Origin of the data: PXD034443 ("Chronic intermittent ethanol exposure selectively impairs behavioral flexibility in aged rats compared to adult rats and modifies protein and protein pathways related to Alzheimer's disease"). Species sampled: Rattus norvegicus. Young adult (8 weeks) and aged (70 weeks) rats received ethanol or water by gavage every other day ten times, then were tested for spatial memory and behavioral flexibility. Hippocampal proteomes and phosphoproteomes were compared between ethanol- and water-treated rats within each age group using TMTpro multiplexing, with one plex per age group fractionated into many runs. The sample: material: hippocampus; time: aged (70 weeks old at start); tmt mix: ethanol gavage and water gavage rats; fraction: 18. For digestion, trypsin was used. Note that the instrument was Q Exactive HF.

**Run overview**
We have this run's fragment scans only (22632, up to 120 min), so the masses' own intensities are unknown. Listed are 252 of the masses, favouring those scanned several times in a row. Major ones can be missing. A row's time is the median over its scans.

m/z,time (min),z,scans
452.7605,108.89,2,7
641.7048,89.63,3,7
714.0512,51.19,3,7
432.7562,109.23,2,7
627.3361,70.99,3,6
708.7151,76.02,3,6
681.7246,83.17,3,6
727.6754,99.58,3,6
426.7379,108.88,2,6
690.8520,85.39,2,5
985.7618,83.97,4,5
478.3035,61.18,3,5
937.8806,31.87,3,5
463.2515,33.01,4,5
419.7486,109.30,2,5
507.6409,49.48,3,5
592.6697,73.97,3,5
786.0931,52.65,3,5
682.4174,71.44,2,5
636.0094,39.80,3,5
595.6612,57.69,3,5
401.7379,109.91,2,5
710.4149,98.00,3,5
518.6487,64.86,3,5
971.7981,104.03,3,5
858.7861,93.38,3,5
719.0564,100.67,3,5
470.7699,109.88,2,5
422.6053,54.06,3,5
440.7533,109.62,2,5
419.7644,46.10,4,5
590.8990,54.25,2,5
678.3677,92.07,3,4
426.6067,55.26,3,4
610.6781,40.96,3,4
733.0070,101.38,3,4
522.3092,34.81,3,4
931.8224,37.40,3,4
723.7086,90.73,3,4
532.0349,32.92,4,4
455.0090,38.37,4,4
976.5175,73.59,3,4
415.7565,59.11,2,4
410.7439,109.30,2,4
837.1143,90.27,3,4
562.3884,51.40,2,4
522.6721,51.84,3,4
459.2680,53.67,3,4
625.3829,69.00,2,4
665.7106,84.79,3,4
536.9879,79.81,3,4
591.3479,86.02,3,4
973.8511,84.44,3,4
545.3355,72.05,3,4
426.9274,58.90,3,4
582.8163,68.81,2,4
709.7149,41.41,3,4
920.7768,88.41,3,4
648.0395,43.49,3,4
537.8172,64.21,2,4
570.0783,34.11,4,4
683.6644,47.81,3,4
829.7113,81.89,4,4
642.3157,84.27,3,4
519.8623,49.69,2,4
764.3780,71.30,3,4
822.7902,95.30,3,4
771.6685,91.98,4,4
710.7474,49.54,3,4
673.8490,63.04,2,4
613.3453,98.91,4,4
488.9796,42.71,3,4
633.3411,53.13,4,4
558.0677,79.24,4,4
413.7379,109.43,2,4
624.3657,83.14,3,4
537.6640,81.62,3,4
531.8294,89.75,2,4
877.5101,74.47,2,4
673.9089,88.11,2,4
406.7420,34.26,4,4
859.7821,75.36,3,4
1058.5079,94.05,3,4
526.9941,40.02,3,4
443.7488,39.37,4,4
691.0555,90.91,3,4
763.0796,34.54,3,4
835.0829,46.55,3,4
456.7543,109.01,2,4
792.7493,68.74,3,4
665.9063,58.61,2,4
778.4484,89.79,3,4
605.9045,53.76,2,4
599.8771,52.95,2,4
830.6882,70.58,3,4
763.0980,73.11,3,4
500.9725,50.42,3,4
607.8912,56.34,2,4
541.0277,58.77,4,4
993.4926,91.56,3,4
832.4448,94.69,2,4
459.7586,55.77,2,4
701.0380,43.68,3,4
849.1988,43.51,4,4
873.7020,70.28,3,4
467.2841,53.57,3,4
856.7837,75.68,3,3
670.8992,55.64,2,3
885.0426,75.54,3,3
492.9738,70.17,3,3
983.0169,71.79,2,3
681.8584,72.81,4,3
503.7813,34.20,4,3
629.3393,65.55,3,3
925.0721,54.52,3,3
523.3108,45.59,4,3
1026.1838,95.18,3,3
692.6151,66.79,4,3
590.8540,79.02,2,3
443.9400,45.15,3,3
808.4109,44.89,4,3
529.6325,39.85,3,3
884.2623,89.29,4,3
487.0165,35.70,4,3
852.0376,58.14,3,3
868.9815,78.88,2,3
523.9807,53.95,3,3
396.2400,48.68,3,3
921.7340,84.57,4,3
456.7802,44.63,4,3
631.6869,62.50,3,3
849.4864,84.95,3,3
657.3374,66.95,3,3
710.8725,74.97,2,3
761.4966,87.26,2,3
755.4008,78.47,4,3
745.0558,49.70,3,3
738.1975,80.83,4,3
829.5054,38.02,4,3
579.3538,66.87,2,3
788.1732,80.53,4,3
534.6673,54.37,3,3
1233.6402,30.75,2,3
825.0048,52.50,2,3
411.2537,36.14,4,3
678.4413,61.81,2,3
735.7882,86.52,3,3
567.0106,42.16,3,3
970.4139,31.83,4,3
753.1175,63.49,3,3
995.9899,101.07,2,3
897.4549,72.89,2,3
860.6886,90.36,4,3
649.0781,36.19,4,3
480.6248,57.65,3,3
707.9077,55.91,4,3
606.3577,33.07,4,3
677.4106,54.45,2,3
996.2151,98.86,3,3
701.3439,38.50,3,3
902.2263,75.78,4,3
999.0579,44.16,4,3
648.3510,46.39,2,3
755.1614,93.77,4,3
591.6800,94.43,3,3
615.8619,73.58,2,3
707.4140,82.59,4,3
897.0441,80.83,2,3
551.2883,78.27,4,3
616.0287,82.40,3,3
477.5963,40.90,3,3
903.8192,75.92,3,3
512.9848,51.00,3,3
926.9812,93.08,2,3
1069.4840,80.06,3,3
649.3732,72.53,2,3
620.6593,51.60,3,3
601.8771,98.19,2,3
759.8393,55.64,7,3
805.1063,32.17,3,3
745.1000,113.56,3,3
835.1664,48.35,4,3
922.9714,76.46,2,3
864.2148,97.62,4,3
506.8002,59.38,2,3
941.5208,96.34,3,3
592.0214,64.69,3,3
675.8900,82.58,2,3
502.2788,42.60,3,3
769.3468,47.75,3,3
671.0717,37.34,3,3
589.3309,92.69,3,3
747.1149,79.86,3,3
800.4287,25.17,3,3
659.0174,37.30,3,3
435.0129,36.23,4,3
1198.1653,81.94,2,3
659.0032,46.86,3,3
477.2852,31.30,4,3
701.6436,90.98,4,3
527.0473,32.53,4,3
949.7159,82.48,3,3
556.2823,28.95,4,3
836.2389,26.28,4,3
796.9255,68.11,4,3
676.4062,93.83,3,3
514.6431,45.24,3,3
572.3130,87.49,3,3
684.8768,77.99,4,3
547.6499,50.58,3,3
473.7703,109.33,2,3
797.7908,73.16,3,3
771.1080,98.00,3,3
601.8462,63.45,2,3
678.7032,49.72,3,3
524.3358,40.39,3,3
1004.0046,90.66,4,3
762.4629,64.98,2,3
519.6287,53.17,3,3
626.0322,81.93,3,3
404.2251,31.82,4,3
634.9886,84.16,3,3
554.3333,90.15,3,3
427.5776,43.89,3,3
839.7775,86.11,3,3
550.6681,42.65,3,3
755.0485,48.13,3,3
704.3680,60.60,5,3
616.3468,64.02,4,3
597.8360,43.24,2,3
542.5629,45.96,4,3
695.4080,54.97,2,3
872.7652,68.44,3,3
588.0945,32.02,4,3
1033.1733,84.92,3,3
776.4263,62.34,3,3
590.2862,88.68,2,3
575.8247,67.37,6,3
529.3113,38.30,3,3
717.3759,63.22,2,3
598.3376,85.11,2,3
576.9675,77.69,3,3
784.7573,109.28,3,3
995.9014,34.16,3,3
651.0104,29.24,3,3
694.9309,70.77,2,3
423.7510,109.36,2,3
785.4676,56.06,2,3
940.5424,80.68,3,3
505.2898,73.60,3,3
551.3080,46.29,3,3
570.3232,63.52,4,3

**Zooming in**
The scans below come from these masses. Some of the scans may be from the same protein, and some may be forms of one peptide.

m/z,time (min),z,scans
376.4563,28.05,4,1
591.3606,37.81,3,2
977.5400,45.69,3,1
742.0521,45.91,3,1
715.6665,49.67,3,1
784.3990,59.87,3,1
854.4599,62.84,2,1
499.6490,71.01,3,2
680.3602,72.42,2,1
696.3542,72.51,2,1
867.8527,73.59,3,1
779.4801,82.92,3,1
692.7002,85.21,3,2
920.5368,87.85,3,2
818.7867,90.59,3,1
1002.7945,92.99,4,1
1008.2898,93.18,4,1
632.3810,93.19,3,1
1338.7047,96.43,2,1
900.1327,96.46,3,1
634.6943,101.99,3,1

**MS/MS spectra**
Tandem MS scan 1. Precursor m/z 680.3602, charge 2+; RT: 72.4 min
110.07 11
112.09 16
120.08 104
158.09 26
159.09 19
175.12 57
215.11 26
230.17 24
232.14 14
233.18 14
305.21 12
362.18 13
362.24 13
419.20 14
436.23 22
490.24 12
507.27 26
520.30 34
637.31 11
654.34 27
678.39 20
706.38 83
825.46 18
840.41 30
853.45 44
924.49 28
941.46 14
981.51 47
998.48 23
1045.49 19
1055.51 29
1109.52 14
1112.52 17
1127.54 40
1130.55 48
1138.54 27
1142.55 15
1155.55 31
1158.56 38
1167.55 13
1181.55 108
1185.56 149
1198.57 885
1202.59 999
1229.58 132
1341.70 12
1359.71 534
Peak assignments: 175.12 -> y1+ | 232.14 -> y2+ | 436.23 -> y4+ | 507.27 -> y5+ | 654.34 -> y6+ | 840.41 -> y7+ | 941.46 -> y8+ | 998.48 -> y9+ | 362.24 -> b1+ | 520.30 -> b3+ | 706.38 -> b4+ | 853.45 -> b5+ | 924.49 -> b6+ | 981.51 -> b7+ | 158.09 -> y1-NH3+ | 215.11 -> y2-NH3+ | 362.18 -> y3-NH3+ | 419.20 -> y4-NH3+ | 490.24 -> y5-NH3+ | 637.31 -> y6-NH3+ | 678.39 -> a4+ | 825.46 -> a5+ | 1359.71 -> precursor+ | 112.09 -> R-NH3 immonium | 120.08 -> F immonium | 159.09 -> W immonium | 305.21 -> intact tag
Likeliest peptide: (+304.21)-GGTWFAGFGR
Certainty: 0.99
Protein: NADH dehydrogenase [ubiquinone] flavoprotein 1, mitochondrial (Ndufv1, A0A8I6ALF5)

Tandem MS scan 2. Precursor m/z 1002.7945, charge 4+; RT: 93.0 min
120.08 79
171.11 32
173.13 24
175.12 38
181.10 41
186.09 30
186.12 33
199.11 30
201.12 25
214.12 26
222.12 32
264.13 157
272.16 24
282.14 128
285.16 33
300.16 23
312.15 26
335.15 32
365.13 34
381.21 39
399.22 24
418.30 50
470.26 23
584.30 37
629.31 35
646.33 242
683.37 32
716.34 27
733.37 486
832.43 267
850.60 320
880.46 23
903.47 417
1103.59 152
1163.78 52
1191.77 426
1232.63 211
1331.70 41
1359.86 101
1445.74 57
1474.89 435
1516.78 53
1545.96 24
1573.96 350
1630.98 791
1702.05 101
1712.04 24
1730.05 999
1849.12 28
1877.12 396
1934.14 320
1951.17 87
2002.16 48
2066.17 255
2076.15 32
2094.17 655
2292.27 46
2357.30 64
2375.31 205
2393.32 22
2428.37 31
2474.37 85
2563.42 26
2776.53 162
Peak assignments: 175.12 -> y1+ | 335.15 -> y2+ | 646.33 -> y5+ | 733.37 -> y6+ | 832.43 -> y7+ | 903.47 -> y8+ | 1103.59 -> y10+ | 1232.63 -> y11+ | 1331.70 -> y12+ | 1445.74 -> y13+ | 1516.78 -> y14+ | 418.30 -> b1+ | 850.60 -> b2+ | 1191.77 -> b5+ | 1359.86 -> b7+ | 1474.89 -> b8+ | 1573.96 -> b9+ | 1630.98 -> b10+ | 1730.05 -> b11+ | 1877.12 -> b12+ | 1934.14 -> b13+ | 2094.17 -> b14+ | 2292.27 -> b16+ | 2393.32 -> b17+ | 2563.42 -> b19+ | 2776.53 -> b21+ | 629.31 -> y5-NH3+ | 716.34 -> y6-NH3+ | 1712.04 -> b11-H2O+ | 2076.15 -> b14-H2O+ | 2375.31 -> b17-H2O+ | 2474.37 -> b18-H2O+ | 1163.78 -> a5+ | 1545.96 -> a9+ | 1702.05 -> a11+ | 1849.12 -> a12+ | 2066.17 -> a14+ | 171.11 -> int(VA) | 173.13 -> int(TV-CO) | 181.10 -> int(PT-H2O) | 186.09 -> int(AN) | 186.12 -> int(NV-CO) | 199.11 -> int(PT) | 201.12 -> int(TV) | 214.12 -> int(NV) | 272.16 -> int(TVA) | 282.14 -> int(PTT-H2O) | 285.16 -> int(VAN) | 300.16 -> int(PTT) | 365.13 -> int(FGC(+57.02)) | 399.22 -> int(PTTV) | 470.26 -> int(PTTVA) | 584.30 -> int(PTTVAN) | 120.08 -> F immonium
Likeliest peptide: (+304.21)-LK(+304.21)PPFPADVGVFGC(+57.02)PTTVANVETVAVSPTIC(+57.02)R
Certainty: 0.99
Protein: NADH dehydrogenase [ubiquinone] flavoprotein 1, mitochondrial (Ndufv1, A0A8I6ALF5)

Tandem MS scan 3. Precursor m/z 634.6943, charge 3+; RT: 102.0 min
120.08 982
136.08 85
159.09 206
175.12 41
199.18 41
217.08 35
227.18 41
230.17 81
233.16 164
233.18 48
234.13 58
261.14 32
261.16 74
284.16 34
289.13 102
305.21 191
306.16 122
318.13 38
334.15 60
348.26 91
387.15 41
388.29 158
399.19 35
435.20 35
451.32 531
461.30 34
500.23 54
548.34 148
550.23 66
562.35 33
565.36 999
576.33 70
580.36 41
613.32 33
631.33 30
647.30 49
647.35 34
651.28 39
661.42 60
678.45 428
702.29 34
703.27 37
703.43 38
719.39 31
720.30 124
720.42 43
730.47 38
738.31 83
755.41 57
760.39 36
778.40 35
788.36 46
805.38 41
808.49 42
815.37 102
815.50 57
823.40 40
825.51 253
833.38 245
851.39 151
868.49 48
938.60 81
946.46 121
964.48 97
Peak assignments: 451.32 -> y1+ | 565.36 -> y2+ | 678.45 -> y3+ | 825.51 -> y4+ | 938.60 -> y5+ | 334.15 -> b2+ | 435.20 -> b3+ | 550.23 -> b4+ | 651.28 -> b5+ | 738.31 -> b6+ | 851.39 -> b7+ | 964.48 -> b8+ | 548.34 -> y2-NH3+ | 661.42 -> y3-NH3+ | 808.49 -> y4-NH3+ | 720.30 -> b6-H2O+ | 833.38 -> b7-H2O+ | 946.46 -> b8-H2O+ | 306.16 -> a2+ | 823.40 -> a7+ | 199.18 -> int(II-CO) | 217.08 -> int(TD) | 227.18 -> int(II) | 233.16 -> int(LF-CO) | 261.16 -> int(LF) | 318.13 -> int(TDT) | 120.08 -> F immonium | 159.09 -> W immonium | 305.21 -> intact tag
Likeliest peptide: WFTDTSIILFLNK(+304.21)
Certainty: 0.99
Protein: a variant or close relative of Guanine nucleotide-binding protein G(o) subunit alpha (Gnao1, P59215)

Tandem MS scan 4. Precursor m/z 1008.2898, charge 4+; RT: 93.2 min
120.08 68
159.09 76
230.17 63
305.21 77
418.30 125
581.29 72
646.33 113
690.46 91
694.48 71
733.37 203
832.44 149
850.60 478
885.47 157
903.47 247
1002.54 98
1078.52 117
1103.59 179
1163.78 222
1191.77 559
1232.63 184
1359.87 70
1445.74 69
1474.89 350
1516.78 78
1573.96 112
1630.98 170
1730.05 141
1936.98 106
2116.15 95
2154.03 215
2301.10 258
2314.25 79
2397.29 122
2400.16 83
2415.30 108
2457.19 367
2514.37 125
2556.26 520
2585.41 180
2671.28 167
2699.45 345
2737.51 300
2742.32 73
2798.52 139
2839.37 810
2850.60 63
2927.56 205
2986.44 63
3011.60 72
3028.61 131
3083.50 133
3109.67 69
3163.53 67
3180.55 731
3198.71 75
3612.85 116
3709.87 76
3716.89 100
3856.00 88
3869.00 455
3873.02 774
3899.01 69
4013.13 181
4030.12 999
Peak assignments: -
Likeliest peptide: unknown

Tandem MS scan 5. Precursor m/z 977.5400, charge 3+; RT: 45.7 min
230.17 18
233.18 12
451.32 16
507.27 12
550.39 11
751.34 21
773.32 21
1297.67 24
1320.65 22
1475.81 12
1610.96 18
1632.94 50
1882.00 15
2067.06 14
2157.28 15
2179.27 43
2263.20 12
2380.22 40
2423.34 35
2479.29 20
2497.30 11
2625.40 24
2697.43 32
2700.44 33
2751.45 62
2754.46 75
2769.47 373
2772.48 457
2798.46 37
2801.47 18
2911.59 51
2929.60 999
Peak assignments: 451.32 -> y1+ | 550.39 -> y2+ | 1610.96 -> y9+ | 507.27 -> b2+ | 751.34 -> b4+ | 1320.65 -> b6+ | 1882.00 -> b8+
Likeliest peptide: (+304.21)-SDEDK(+304.21)DK(+304.21)EGEALEVK(+304.21) with a sodium ion in place of a proton (+21.982 Da) (unlocalised)
Certainty: 0.40
Could also be: something else (confidence 0.60)
Protein: Mitochondrial import receptor subunit TOM70 (Tomm70, Q75Q39), if the peptide is right

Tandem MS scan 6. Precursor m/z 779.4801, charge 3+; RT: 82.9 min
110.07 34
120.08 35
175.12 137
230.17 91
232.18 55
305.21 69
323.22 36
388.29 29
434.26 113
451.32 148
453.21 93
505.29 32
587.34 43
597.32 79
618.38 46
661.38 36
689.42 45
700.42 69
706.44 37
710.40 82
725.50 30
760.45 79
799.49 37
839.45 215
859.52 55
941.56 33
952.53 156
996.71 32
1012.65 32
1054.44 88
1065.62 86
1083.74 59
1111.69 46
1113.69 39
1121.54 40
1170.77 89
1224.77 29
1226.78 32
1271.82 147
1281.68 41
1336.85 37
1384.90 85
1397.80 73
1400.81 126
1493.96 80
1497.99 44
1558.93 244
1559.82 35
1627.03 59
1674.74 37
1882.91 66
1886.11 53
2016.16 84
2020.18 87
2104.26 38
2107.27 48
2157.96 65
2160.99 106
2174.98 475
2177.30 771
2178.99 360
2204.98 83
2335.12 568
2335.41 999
Peak assignments: 451.32 -> y1+ | 996.71 -> y3+ | 1083.74 -> y4+ | 1170.77 -> y5+ | 1271.82 -> y6+ | 1384.90 -> y7+ | 1497.99 -> y8+ | 1627.03 -> y9+ | 434.26 -> b1+ | 597.32 -> b2+ | 710.40 -> b3+ | 839.45 -> b4+ | 952.53 -> b5+ | 1065.62 -> b6+ | 1886.11 -> b11+ | 305.21 -> intact tag
Likeliest peptide: (+304.21)-EYIEIITSSIK(+304.21)K(+304.21)
Certainty: 0.99
Protein: Protein BRICK1 (Brk1, A6IBT1)

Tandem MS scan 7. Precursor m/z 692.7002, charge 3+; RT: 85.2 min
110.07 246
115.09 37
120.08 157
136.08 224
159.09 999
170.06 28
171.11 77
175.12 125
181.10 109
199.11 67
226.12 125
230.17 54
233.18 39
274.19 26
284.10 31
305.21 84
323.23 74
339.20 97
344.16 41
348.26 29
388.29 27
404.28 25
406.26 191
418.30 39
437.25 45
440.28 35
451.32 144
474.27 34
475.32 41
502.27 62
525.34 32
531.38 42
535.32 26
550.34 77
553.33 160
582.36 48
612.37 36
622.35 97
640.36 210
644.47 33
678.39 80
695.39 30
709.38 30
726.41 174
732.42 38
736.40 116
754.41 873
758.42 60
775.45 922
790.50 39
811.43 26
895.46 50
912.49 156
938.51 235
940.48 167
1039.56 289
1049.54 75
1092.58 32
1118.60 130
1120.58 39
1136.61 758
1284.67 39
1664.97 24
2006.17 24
Peak assignments: 175.12 -> y1+ | 274.19 -> y2+ | 437.25 -> y3+ | 550.34 -> y4+ | 678.39 -> y5+ | 775.45 -> y6+ | 938.51 -> y7+ | 1039.56 -> y8+ | 1136.61 -> y9+ | 406.26 -> b1+ | 553.33 -> b2+ | 640.36 -> b3+ | 754.41 -> b4+ | 940.48 -> b5+ | 758.42 -> y6-NH3+ | 1118.60 -> y9-H2O+ | 535.32 -> b2-H2O+ | 622.35 -> b3-H2O+ | 736.40 -> b4-H2O+ | 1120.58 -> b7-H2O+ | 525.34 -> a2+ | 612.37 -> a3+ | 726.41 -> a4+ | 912.49 -> a5+ | 171.11 -> int(PT-CO) | 181.10 -> int(PT-H2O) | 199.11 -> int(PT) | 226.12 -> int(PQ) | 339.20 -> int(PQL) | 502.27 -> int(YPQL) | 120.08 -> F immonium | 136.08 -> Y immonium | 159.09 -> W immonium | 305.21 -> intact tag
Likeliest peptide: (+304.21)-TFSNWPTYPQLYVR
Certainty: 0.99
Protein: Glutaredoxin-3 (Glrx3, Q9JLZ1)

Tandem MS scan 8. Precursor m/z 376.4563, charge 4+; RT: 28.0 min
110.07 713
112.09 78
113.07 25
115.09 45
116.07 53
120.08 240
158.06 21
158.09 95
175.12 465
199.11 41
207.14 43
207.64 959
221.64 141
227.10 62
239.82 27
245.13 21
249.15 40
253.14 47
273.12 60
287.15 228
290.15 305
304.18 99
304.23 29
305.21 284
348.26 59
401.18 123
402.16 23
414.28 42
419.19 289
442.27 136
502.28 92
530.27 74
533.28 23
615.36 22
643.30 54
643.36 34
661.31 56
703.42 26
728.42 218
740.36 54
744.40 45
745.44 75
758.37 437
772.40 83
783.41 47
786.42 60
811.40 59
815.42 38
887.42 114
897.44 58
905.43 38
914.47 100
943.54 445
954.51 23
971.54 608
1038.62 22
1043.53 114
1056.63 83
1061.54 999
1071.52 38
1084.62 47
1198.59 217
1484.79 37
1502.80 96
Peak assignments: 175.12 -> y1+ | 290.15 -> y2+ | 419.19 -> y3+ | 661.31 -> y5+ | 758.37 -> y6+ | 914.47 -> y7+ | 1061.54 -> y8+ | 442.27 -> b1+ | 221.64 -> b1++ | 745.44 -> b3+ | 249.15 -> b3+++ | 971.54 -> b5+ | 1084.62 -> b6+ | 158.09 -> y1-NH3+ | 273.12 -> y2-NH3+ | 401.18 -> y3-H2O+ | 402.16 -> y3-NH3+ | 643.30 -> y5-H2O+ | 740.36 -> y6-H2O+ | 897.44 -> y7-NH3+ | 1043.53 -> y8-H2O+ | 728.42 -> b3-NH3+ | 954.51 -> b5-NH3+ | 414.28 -> a1+ | 943.54 -> a5+ | 1056.63 -> a6+ | 1502.80 -> precursor+ | 199.11 -> int(PE-CO) | 227.10 -> int(PE) | 304.18 -> int(FR) | 530.27 -> int(FRPE) | 110.07 -> H immonium | 112.09 -> R-NH3 immonium | 120.08 -> F immonium | 305.21 -> intact tag
Likeliest peptide: (+304.21)-HFRPELEDR
Certainty: 0.99
Protein: NADH dehydrogenase [ubiquinone] flavoprotein 1, mitochondrial (Ndufv1, A0A8I6ALF5)

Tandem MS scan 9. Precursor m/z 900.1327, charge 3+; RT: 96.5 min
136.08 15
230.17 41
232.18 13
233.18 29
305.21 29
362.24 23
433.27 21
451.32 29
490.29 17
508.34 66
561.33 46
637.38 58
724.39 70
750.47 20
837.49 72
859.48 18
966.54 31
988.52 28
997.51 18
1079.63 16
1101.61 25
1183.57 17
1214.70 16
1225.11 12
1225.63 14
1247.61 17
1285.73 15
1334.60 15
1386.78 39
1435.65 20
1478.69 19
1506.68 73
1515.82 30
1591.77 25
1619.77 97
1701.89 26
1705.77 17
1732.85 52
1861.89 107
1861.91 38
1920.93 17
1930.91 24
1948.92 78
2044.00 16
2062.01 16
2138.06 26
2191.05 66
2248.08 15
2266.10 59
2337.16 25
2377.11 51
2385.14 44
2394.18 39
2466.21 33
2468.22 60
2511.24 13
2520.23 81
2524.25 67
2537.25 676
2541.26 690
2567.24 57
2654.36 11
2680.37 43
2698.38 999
Peak assignments: -
Likeliest peptide: none found

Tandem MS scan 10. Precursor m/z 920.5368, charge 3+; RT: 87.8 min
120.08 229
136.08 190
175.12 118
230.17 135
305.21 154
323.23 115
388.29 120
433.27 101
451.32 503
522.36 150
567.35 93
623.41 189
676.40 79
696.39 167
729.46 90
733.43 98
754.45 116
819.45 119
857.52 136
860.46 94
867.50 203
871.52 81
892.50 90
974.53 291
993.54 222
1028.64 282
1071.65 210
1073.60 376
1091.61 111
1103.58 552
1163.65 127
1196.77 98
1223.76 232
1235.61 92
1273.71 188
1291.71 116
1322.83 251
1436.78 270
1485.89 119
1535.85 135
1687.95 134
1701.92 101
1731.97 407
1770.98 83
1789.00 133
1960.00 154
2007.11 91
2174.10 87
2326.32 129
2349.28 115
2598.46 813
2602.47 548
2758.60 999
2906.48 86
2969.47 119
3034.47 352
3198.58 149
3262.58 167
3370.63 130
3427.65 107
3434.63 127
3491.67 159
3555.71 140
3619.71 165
Peak assignments: 175.12 -> y1+ | 729.46 -> y7+ | 857.52 -> y8+ | 1071.65 -> y10+ | 1273.71 -> y12+ | 1436.78 -> y13+ | 1535.85 -> y14+ | 1731.97 -> y16+ | 433.27 -> b1+ | 1028.64 -> b3+ | 136.08 -> Y immonium | 305.21 -> intact tag
Likeliest peptide: (+304.21)-QYK(+304.21)PVVYSN(+0.98)TIQSLAAIVR
Certainty: 0.98
Protein: Guanine nucleotide-binding protein G(o) subunit alpha (Gnao1, P59215)

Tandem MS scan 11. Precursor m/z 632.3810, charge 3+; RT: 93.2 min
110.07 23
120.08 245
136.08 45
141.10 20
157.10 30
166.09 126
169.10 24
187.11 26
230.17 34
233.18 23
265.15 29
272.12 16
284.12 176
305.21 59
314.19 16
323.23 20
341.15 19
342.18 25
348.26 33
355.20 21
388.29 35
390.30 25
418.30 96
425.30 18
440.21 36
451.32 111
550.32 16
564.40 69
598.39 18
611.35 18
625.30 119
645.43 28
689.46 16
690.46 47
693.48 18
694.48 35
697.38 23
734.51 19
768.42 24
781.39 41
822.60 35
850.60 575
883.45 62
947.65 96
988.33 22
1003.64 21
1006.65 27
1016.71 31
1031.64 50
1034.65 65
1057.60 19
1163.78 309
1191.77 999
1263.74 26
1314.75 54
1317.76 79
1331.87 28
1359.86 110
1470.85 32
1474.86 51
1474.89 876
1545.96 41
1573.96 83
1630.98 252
Relative to scan 2, this peptide measures about 2113.03 Da lighter. Recurring here: scan 2's b1+, b2+, b5+, b7+, b8+, b9+ and b10+.
Peak assignments: 166.09 -> y1+ | 265.15 -> y2+ | 418.30 -> b1+ | 850.60 -> b2+ | 947.65 -> b3+ | 1191.77 -> b5+ | 1359.86 -> b7+ | 1474.89 -> b8+ | 1573.96 -> b9+ | 1630.98 -> b10+ | 390.30 -> a1+ | 822.60 -> a2+ | 1163.78 -> a5+ | 1331.87 -> a7+ | 1545.96 -> a9+ | 141.10 -> int(PA-CO) | 157.10 -> int(VG) | 169.10 -> int(PA) | 272.12 -> int(DVG) | 284.12 -> int(PAD) | 342.18 -> int(PPF) | 440.21 -> int(PADVG) | 625.30 -> int(PPFPAD) | 120.08 -> F immonium | 305.21 -> intact tag
Likeliest peptide: (+304.21)-LK(+304.21)PPFPADVGVF
Certainty: 0.99
Protein: NADH dehydrogenase [ubiquinone] flavoprotein 1, mitochondrial (Ndufv1, A0A8I6ALF5)

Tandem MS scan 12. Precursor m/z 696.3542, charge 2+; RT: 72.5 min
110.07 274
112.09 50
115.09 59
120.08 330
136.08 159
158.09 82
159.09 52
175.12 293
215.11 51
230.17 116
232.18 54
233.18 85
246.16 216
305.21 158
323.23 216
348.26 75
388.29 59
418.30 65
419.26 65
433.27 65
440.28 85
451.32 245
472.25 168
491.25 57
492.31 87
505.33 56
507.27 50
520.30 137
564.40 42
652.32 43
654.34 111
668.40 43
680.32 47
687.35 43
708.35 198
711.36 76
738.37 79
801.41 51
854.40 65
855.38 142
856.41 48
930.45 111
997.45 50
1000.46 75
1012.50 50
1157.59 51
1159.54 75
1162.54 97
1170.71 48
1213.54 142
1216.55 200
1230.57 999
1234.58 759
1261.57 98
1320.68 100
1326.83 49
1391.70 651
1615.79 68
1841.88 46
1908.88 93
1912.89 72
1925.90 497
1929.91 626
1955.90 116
Compared with scan 1, this peptide measures about 31.99 Da heavier. Recurring here: scan 1's b3+, y1+, y5+ and y6+. Moved by the same mass: that scan's b4+ to 738.37.
Peak assignments: 175.12 -> y1+ | 507.27 -> y5+ | 654.34 -> y6+ | 419.26 -> b2+ | 520.30 -> b3+ | 738.37 -> b4+ | 158.09 -> y1-NH3+ | 215.11 -> y2-NH3+ | 855.38 -> y7-NH3+ | 492.31 -> a3+ | 687.35 -> precursor-H2O++ | 1391.70 -> precursor+ | 112.09 -> R-NH3 immonium | 120.08 -> F immonium | 159.09 -> W immonium | 305.21 -> intact tag
Likeliest peptide: (+304.21)-GGTW(+31.99)FAGFGR
Certainty: 0.75
Could also be: something else (confidence 0.25)
Protein: NADH dehydrogenase [ubiquinone] flavoprotein 1, mitochondrial (Ndufv1, A0A8I6ALF5), if the peptide is right

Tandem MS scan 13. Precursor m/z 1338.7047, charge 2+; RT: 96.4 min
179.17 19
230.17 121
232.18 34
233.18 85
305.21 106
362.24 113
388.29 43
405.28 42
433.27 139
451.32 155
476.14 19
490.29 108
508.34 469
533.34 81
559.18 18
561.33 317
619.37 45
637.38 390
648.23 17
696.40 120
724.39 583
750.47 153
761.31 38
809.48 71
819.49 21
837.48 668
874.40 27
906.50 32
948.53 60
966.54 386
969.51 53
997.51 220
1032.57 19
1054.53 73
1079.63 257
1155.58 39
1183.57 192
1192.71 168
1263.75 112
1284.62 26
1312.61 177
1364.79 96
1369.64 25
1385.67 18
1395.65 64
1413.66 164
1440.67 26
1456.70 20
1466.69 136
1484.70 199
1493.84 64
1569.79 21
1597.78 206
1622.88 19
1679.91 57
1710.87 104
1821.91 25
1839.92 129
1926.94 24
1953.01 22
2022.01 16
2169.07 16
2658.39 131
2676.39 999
Peak assignments: 451.32 -> y1+ | 508.34 -> y2+ | 637.38 -> y3+ | 750.47 -> y4+ | 966.54 -> y6+ | 1079.63 -> y7+ | 1192.71 -> y8+ | 1263.75 -> y9+ | 1364.79 -> y10+ | 1493.84 -> y11+ | 1622.88 -> y12+ | 1679.91 -> y13+ | 1953.01 -> y15+ | 362.24 -> b1+ | 433.27 -> b2+ | 490.29 -> b3+ | 561.33 -> b4+ | 724.39 -> b5+ | 837.48 -> b6+ | 997.51 -> b7+ | 1054.53 -> b8+ | 1183.57 -> b9+ | 1312.61 -> b10+ | 1413.66 -> b11+ | 1484.70 -> b12+ | 1597.78 -> b13+ | 1710.87 -> b14+ | 1839.92 -> b15+ | 1926.94 -> b16+ | 2169.07 -> b18+ | 619.37 -> y3-H2O+ | 819.49 -> y5-H2O+ | 948.53 -> y6-H2O+ | 1395.65 -> b11-H2O+ | 1466.69 -> b12-H2O+ | 1821.91 -> b15-H2O+ | 2022.01 -> b17-H2O+ | 405.28 -> a2+ | 533.34 -> a4+ | 696.40 -> a5+ | 809.48 -> a6+ | 969.51 -> a7+ | 1155.58 -> a9+ | 1284.62 -> a10+ | 1385.67 -> a11+ | 1456.70 -> a12+ | 1569.79 -> a13+ | 2676.39 -> precursor+ | 476.14 -> int(C(+57.02)GEE) | 305.21 -> intact tag
Likeliest peptide: (+304.21)-GAGAYIC(+57.02)GEETALIESIEGK(+304.21)
Certainty: 0.99
Protein: NADH dehydrogenase [ubiquinone] flavoprotein 1, mitochondrial (Ndufv1, A0A8I6ALF5)

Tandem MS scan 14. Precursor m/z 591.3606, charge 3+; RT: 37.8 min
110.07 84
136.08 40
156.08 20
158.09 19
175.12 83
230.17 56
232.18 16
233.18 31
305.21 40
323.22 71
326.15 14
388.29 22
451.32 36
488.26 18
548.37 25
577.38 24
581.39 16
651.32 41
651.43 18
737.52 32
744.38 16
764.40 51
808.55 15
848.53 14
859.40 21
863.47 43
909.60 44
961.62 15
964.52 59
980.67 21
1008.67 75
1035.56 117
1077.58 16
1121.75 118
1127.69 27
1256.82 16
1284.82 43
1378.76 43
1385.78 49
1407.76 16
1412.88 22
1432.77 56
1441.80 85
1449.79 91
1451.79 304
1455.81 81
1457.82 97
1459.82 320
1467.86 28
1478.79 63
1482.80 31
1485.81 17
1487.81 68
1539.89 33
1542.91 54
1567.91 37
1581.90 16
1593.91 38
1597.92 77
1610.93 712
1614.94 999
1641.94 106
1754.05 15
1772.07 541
Peak assignments: 175.12 -> y1+ | 488.26 -> y4+ | 651.32 -> y5+ | 764.40 -> y6+ | 863.47 -> y7+ | 964.52 -> y8+ | 1035.56 -> y9+ | 737.52 -> b1+ | 808.55 -> b2+ | 909.60 -> b3+ | 1008.67 -> b4+ | 1121.75 -> b5+ | 1284.82 -> b6+ | 1412.88 -> b7+ | 158.09 -> y1-NH3+ | 980.67 -> a4+ | 1256.82 -> a6+ | 1772.07 -> precursor+ | 136.08 -> Y immonium | 305.21 -> intact tag
Likeliest peptide: (+304.21)-K(+304.21)ATVLYQGQR
Certainty: 0.99
Protein: Beta-2-glycoprotein 1 (Apoh, P26644)

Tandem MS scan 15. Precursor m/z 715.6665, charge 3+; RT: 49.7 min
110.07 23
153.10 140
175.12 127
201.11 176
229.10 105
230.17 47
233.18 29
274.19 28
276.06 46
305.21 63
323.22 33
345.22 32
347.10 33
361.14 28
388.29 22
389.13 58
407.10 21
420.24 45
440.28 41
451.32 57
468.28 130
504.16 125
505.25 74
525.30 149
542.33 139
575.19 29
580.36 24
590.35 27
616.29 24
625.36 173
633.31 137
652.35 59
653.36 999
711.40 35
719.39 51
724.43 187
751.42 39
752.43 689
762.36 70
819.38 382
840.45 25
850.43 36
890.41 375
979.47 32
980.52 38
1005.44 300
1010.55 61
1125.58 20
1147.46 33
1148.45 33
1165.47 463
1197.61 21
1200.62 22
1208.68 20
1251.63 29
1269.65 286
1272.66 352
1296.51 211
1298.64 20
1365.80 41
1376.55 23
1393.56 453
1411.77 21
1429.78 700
Peak assignments: 175.12 -> y1+ | 274.19 -> y2+ | 345.22 -> y3+ | 505.25 -> y4+ | 633.31 -> y5+ | 762.36 -> y6+ | 819.38 -> y7+ | 890.41 -> y8+ | 1005.44 -> y9+ | 1165.47 -> y10+ | 1296.51 -> y11+ | 1393.56 -> y12+ | 468.28 -> b1+ | 525.30 -> b2+ | 653.36 -> b3+ | 752.43 -> b4+ | 980.52 -> b6+ | 616.29 -> y5-NH3+ | 1147.46 -> y10-H2O+ | 1148.45 -> y10-NH3+ | 1376.55 -> y12-NH3+ | 440.28 -> a1+ | 625.36 -> a3+ | 724.43 -> a4+ | 201.11 -> int(PM-CO) | 229.10 -> int(PM) | 276.06 -> int(C(+57.02)D) | 347.10 -> int(C(+57.02)DA) | 389.13 -> int(PMC(+57.02)) | 407.10 -> int(MC(+57.02)D) | 504.16 -> int(PMC(+57.02)D) | 575.19 -> int(PMC(+57.02)DA) | 305.21 -> intact tag
Likeliest peptide: (+304.21)-YGQVPMC(+57.02)DAGEQC(+57.02)AVR
Certainty: 0.99
Protein: Cocaine- and amphetamine-regulated transcript protein (Cartpt, P49192)
Likely co-fragmented peptide: (+304.21)-DGLEMEK(+304.21) (2+), giving 451.32 -> y1+ | 580.36 -> y2+ | 590.35 -> b3+ | 711.40 -> y3+ | 719.39 -> b4+ | 840.45 -> y4+ | 850.43 -> b5+ | 979.47 -> b6+ | 1010.55 -> y6+

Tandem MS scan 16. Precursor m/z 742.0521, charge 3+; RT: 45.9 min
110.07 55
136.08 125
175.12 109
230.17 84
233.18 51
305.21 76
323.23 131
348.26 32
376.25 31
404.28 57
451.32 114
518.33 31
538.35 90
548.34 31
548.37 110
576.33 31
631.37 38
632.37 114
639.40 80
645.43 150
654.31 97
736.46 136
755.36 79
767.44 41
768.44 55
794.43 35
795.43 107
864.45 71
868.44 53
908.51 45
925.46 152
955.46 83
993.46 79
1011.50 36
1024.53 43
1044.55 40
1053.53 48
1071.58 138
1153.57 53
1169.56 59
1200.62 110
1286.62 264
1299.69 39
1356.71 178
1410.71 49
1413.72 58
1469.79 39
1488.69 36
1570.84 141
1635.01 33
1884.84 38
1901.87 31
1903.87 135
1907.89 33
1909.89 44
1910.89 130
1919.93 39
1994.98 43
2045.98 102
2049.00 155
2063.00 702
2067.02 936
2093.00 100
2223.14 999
Peak assignments: 175.12 -> y1+ | 736.46 -> y3+ | 908.51 -> y5+ | 1071.58 -> y6+ | 1200.62 -> y7+ | 1299.69 -> y8+ | 1356.71 -> y9+ | 1469.79 -> y10+ | 1570.84 -> y11+ | 376.25 -> b1+ | 654.31 -> b3+ | 755.36 -> b4+ | 868.44 -> b5+ | 925.46 -> b6+ | 1024.53 -> b7+ | 1153.57 -> b8+ | 1488.69 -> b11+ | 348.26 -> a1+ | 136.08 -> Y immonium | 305.21 -> intact tag
Likeliest peptide: (+304.21)-AM(+31.99)DTLGVEYGDK(+304.21)ER
Certainty: 0.90
Protein: Guanine nucleotide-binding protein G(o) subunit alpha (Gnao1, P59215)

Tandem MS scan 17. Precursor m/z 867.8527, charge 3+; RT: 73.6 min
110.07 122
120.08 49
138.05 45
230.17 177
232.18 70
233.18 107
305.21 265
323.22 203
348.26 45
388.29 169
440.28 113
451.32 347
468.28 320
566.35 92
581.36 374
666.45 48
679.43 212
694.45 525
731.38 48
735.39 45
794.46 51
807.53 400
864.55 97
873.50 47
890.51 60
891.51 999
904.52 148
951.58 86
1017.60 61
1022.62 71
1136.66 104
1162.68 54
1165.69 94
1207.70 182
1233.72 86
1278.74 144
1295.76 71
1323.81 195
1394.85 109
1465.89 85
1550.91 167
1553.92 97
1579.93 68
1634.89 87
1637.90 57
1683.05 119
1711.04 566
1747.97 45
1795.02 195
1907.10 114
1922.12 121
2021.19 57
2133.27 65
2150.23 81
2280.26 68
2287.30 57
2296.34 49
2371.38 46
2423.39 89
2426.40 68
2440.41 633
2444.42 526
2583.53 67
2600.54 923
Peak assignments: 451.32 -> y1+ | 566.35 -> y2+ | 679.43 -> y3+ | 794.46 -> y4+ | 891.51 -> y5+ | 1323.81 -> y6+ | 1394.85 -> y7+ | 1465.89 -> y8+ | 1579.93 -> y9+ | 1795.02 -> y12+ | 2021.19 -> y14+ | 468.28 -> b1+ | 581.36 -> b2+ | 694.45 -> b3+ | 807.53 -> b4+ | 864.55 -> b5+ | 951.58 -> b6+ | 1022.62 -> b7+ | 1136.66 -> b8+ | 1207.70 -> b9+ | 1278.74 -> b10+ | 1711.04 -> b11+ | 873.50 -> y5-H2O+ | 440.28 -> a1+ | 666.45 -> a3+ | 1683.05 -> a11+ | 305.21 -> intact tag
Likeliest peptide: (+304.21)-YLLIGSANAAK(+304.21)PDLDK(+304.21)
Certainty: 0.99
Protein: Mitochondrial import receptor subunit TOM70 (Tomm70, Q75Q39)

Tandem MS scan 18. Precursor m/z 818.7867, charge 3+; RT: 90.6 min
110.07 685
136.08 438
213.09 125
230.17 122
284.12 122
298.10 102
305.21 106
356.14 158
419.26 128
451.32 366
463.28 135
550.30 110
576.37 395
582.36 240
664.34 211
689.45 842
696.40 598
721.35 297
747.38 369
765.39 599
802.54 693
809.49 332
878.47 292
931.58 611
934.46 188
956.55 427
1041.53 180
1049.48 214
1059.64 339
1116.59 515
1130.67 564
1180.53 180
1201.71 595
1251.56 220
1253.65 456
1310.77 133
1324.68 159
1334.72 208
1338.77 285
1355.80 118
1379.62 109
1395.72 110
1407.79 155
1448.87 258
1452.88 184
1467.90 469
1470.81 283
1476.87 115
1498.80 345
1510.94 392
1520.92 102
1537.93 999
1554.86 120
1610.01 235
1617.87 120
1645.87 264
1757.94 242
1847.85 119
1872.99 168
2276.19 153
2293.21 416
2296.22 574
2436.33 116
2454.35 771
Peak assignments: 451.32 -> y1+ | 582.36 -> y2+ | 696.40 -> y3+ | 809.49 -> y4+ | 956.55 -> y5+ | 1116.59 -> y6+ | 1253.65 -> y7+ | 1324.68 -> y8+ | 1395.72 -> y9+ | 463.28 -> b2+ | 576.37 -> b3+ | 689.45 -> b4+ | 802.54 -> b5+ | 931.58 -> b6+ | 1059.64 -> b7+ | 1130.67 -> b8+ | 1201.71 -> b9+ | 1338.77 -> b10+ | 1498.80 -> b11+ | 1645.87 -> b12+ | 1872.99 -> b14+ | 1310.77 -> a10+ | 1470.81 -> a11+ | 1617.87 -> a12+ | 2454.35 -> precursor+ | 298.10 -> int(HC(+57.02)) | 110.07 -> H immonium | 305.21 -> intact tag
Likeliest peptide: (+304.21)-SALLLEQAAHC(+57.02)FINMK(+304.21)
Certainty: 0.99
Protein: Trafficking protein particle complex subunit 8 (Trappc8, F1M9W9)

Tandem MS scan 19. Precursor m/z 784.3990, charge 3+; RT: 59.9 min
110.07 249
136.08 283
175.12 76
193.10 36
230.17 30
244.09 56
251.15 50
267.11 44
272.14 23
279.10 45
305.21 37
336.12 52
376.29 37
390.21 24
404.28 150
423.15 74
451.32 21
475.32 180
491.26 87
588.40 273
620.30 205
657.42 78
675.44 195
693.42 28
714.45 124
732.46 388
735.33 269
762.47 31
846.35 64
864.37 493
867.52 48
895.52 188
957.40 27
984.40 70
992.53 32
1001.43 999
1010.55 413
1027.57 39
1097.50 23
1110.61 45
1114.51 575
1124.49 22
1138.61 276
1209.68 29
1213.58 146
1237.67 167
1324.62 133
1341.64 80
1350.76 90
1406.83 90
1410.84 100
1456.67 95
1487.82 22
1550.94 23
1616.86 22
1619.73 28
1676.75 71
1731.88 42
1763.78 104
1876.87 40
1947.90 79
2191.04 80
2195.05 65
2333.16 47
Peak assignments: 175.12 -> y1+ | 390.21 -> y3+ | 491.26 -> y4+ | 620.30 -> y5+ | 735.33 -> y6+ | 864.37 -> y7+ | 1001.43 -> y8+ | 1114.51 -> y9+ | 1213.58 -> y10+ | 1341.64 -> y11+ | 1456.67 -> y12+ | 1619.73 -> y13+ | 1676.75 -> y14+ | 1763.78 -> y15+ | 1876.87 -> y16+ | 1947.90 -> y17+ | 404.28 -> b1+ | 475.32 -> b2+ | 588.40 -> b3+ | 675.44 -> b4+ | 732.46 -> b5+ | 895.52 -> b6+ | 1010.55 -> b7+ | 1138.61 -> b8+ | 1237.67 -> b9+ | 1350.76 -> b10+ | 1487.82 -> b11+ | 1616.86 -> b12+ | 1731.88 -> b13+ | 272.14 -> y2-NH3+ | 846.35 -> y7-H2O+ | 984.40 -> y8-NH3+ | 1324.62 -> y11-NH3+ | 657.42 -> b4-H2O+ | 714.45 -> b5-H2O+ | 992.53 -> b7-H2O+ | 376.29 -> a1+ | 867.52 -> a6+ | 1110.61 -> a8+ | 1209.68 -> a9+ | 244.09 -> int(DQ) | 251.15 -> int(LH) | 267.11 -> int(HE) | 279.10 -> int(YD) | 336.12 -> int(GYD) | 423.15 -> int(SGYD) | 110.07 -> H immonium | 136.08 -> Y immonium | 305.21 -> intact tag
Likeliest peptide: (+304.21)-VALSGYDQVLHEDETTNR
Certainty: 0.99
Protein: Guanine nucleotide-binding protein G(o) subunit alpha (Gnao1, P59215)

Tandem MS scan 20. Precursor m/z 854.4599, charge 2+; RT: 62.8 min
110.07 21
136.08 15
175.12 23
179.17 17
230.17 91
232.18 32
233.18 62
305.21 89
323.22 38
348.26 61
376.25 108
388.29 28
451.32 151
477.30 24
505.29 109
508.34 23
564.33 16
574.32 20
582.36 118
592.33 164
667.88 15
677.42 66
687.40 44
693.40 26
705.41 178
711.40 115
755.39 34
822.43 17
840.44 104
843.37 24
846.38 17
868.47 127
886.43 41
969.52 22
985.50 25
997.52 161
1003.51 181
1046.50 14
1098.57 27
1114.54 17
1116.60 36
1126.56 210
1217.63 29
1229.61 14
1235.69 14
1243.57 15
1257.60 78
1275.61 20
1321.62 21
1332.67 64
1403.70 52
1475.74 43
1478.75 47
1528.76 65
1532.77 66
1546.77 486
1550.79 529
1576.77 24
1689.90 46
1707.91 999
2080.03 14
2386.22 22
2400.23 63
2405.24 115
Peak assignments: 451.32 -> y1+ | 582.36 -> y2+ | 711.40 -> y3+ | 840.44 -> y4+ | 1003.51 -> y5+ | 1116.60 -> y6+ | 1332.67 -> y8+ | 376.25 -> b1+ | 505.29 -> b2+ | 592.33 -> b3+ | 705.41 -> b4+ | 868.47 -> b5+ | 997.52 -> b6+ | 1126.56 -> b7+ | 1257.60 -> b8+ | 693.40 -> y3-H2O+ | 822.43 -> y4-H2O+ | 985.50 -> y5-H2O+ | 574.32 -> b3-H2O+ | 687.40 -> b4-H2O+ | 348.26 -> a1+ | 477.30 -> a2+ | 564.33 -> a3+ | 677.42 -> a4+ | 969.52 -> a6+ | 1098.57 -> a7+ | 1229.61 -> a8+ | 1707.91 -> precursor+ | 136.08 -> Y immonium | 305.21 -> intact tag
Likeliest peptide: (+304.21)-AESIYEEMK(+304.21)
Certainty: 0.99
Protein: Trafficking protein particle complex subunit 8 (Trappc8, F1M9W9)

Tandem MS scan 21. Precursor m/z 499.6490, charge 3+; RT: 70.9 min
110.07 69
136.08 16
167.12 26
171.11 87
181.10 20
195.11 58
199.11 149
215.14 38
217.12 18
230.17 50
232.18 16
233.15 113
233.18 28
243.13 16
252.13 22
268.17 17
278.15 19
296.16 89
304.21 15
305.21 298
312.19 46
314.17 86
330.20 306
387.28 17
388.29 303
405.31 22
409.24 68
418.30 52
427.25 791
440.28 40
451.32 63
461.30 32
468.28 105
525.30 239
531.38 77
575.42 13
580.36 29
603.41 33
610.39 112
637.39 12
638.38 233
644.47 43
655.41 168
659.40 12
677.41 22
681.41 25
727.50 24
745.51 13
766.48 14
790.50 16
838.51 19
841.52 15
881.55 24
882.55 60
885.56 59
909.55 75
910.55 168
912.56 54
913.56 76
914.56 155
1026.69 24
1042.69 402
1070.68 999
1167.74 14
Peak assignments: 233.15 -> y2+ | 330.20 -> y3+ | 427.25 -> y4+ | 468.28 -> b1+ | 525.30 -> b2+ | 638.38 -> b3+ | 1070.68 -> b4+ | 1167.74 -> b5+ | 215.14 -> y2-H2O+ | 312.19 -> y3-H2O+ | 409.24 -> y4-H2O+ | 440.28 -> a1+ | 610.39 -> a3+ | 1042.69 -> a4+ | 167.12 -> int(PP-CO) | 171.11 -> int(GL) | 181.10 -> int(PT-H2O) | 195.11 -> int(PP) | 199.11 -> int(PT) | 278.15 -> int(PPT-H2O) | 296.16 -> int(PPT) | 603.41 -> int(GLK(+304.21)) | 136.08 -> Y immonium | 305.21 -> intact tag
Likeliest peptide: (+304.21)-YGLK(+304.21)PPTL
Certainty: 0.99
Protein: Mitochondrial import receptor subunit TOM70 (Tomm70, Q75Q39)

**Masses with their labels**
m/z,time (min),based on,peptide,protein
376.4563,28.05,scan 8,(+304.21)-HFRPELEDR,Ndufv1
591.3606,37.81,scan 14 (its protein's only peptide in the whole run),(+304.21)-K(+304.21)ATVLYQGQR,Apoh (rests on one peptide)
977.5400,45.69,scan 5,"(+304.21)-SDEDK(+304.21)DK(+304.21)EGEALEVK(+304.21) and a sodium ion in place of a proton (+21.982 Da), position not fixed by the fragments (only a guess)","Tomm70, if the peptide is right"
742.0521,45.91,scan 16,(+304.21)-AM(+31.99)DTLGVEYGDK(+304.21)ER,Gnao1
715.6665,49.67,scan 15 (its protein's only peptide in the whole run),(+304.21)-YGQVPMC(+57.02)DAGEQC(+57.02)AVR,Cartpt (rests on one peptide)
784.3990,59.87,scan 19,(+304.21)-VALSGYDQVLHEDETTNR,Gnao1
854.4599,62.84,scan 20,(+304.21)-AESIYEEMK(+304.21),Trappc8
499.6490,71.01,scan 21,(+304.21)-YGLK(+304.21)PPTL,Tomm70
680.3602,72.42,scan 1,(+304.21)-GGTWFAGFGR,Ndufv1
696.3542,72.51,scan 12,(+304.21)-GGTW(+31.99)FAGFGR (uncertain),"Ndufv1, if the peptide is right"
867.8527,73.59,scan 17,(+304.21)-YLLIGSANAAK(+304.21)PDLDK(+304.21),Tomm70
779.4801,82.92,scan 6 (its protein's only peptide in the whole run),(+304.21)-EYIEIITSSIK(+304.21)K(+304.21),Brk1 (rests on one peptide)
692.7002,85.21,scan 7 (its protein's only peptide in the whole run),(+304.21)-TFSNWPTYPQLYVR,Glrx3 (rests on one peptide)
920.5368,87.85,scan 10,(+304.21)-QYK(+304.21)PVVYSN(+0.98)TIQSLAAIVR,Gnao1
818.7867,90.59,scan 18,(+304.21)-SALLLEQAAHC(+57.02)FINMK(+304.21),Trappc8
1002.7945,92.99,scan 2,(+304.21)-LK(+304.21)PPFPADVGVFGC(+57.02)PTTVANVETVAVSPTIC(+57.02)R,Ndufv1
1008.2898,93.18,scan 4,no label,-
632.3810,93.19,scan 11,(+304.21)-LK(+304.21)PPFPADVGVF,Ndufv1
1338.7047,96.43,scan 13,(+304.21)-GAGAYIC(+57.02)GEETALIESIEGK(+304.21),Ndufv1
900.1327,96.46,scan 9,no label,-
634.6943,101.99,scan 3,WFTDTSIILFLNK(+304.21),a variant or close relative of Gnao1

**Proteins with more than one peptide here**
- Scans 1, 2, 8, 11 and 13: 5 peptides of NADH dehydrogenase [ubiquinone] flavoprotein 1, mitochondrial (Ndufv1, A0A8I6ALF5). These scans cover residues 200-219, 225-256, 258-267 and 441-449 of its 464 residues. Scan 12 may belong here too.
- Scans 3, 10, 16 and 19: 4 peptides of Guanine nucleotide-binding protein G(o) subunit alpha (Gnao1, P59215) or of its close relatives.
- Scans 17 and 21: 2 peptides of Mitochondrial import receptor subunit TOM70 (Tomm70, Q75Q39). These scans cover residues 341-356 and 603-610 of its 610 residues. Scan 5 may belong here too.
- Scans 18 and 20: 2 peptides of Trafficking protein particle complex subunit 8 (Trappc8, F1M9W9). These scans cover residues 207-215 and 545-560 of its 1440 residues.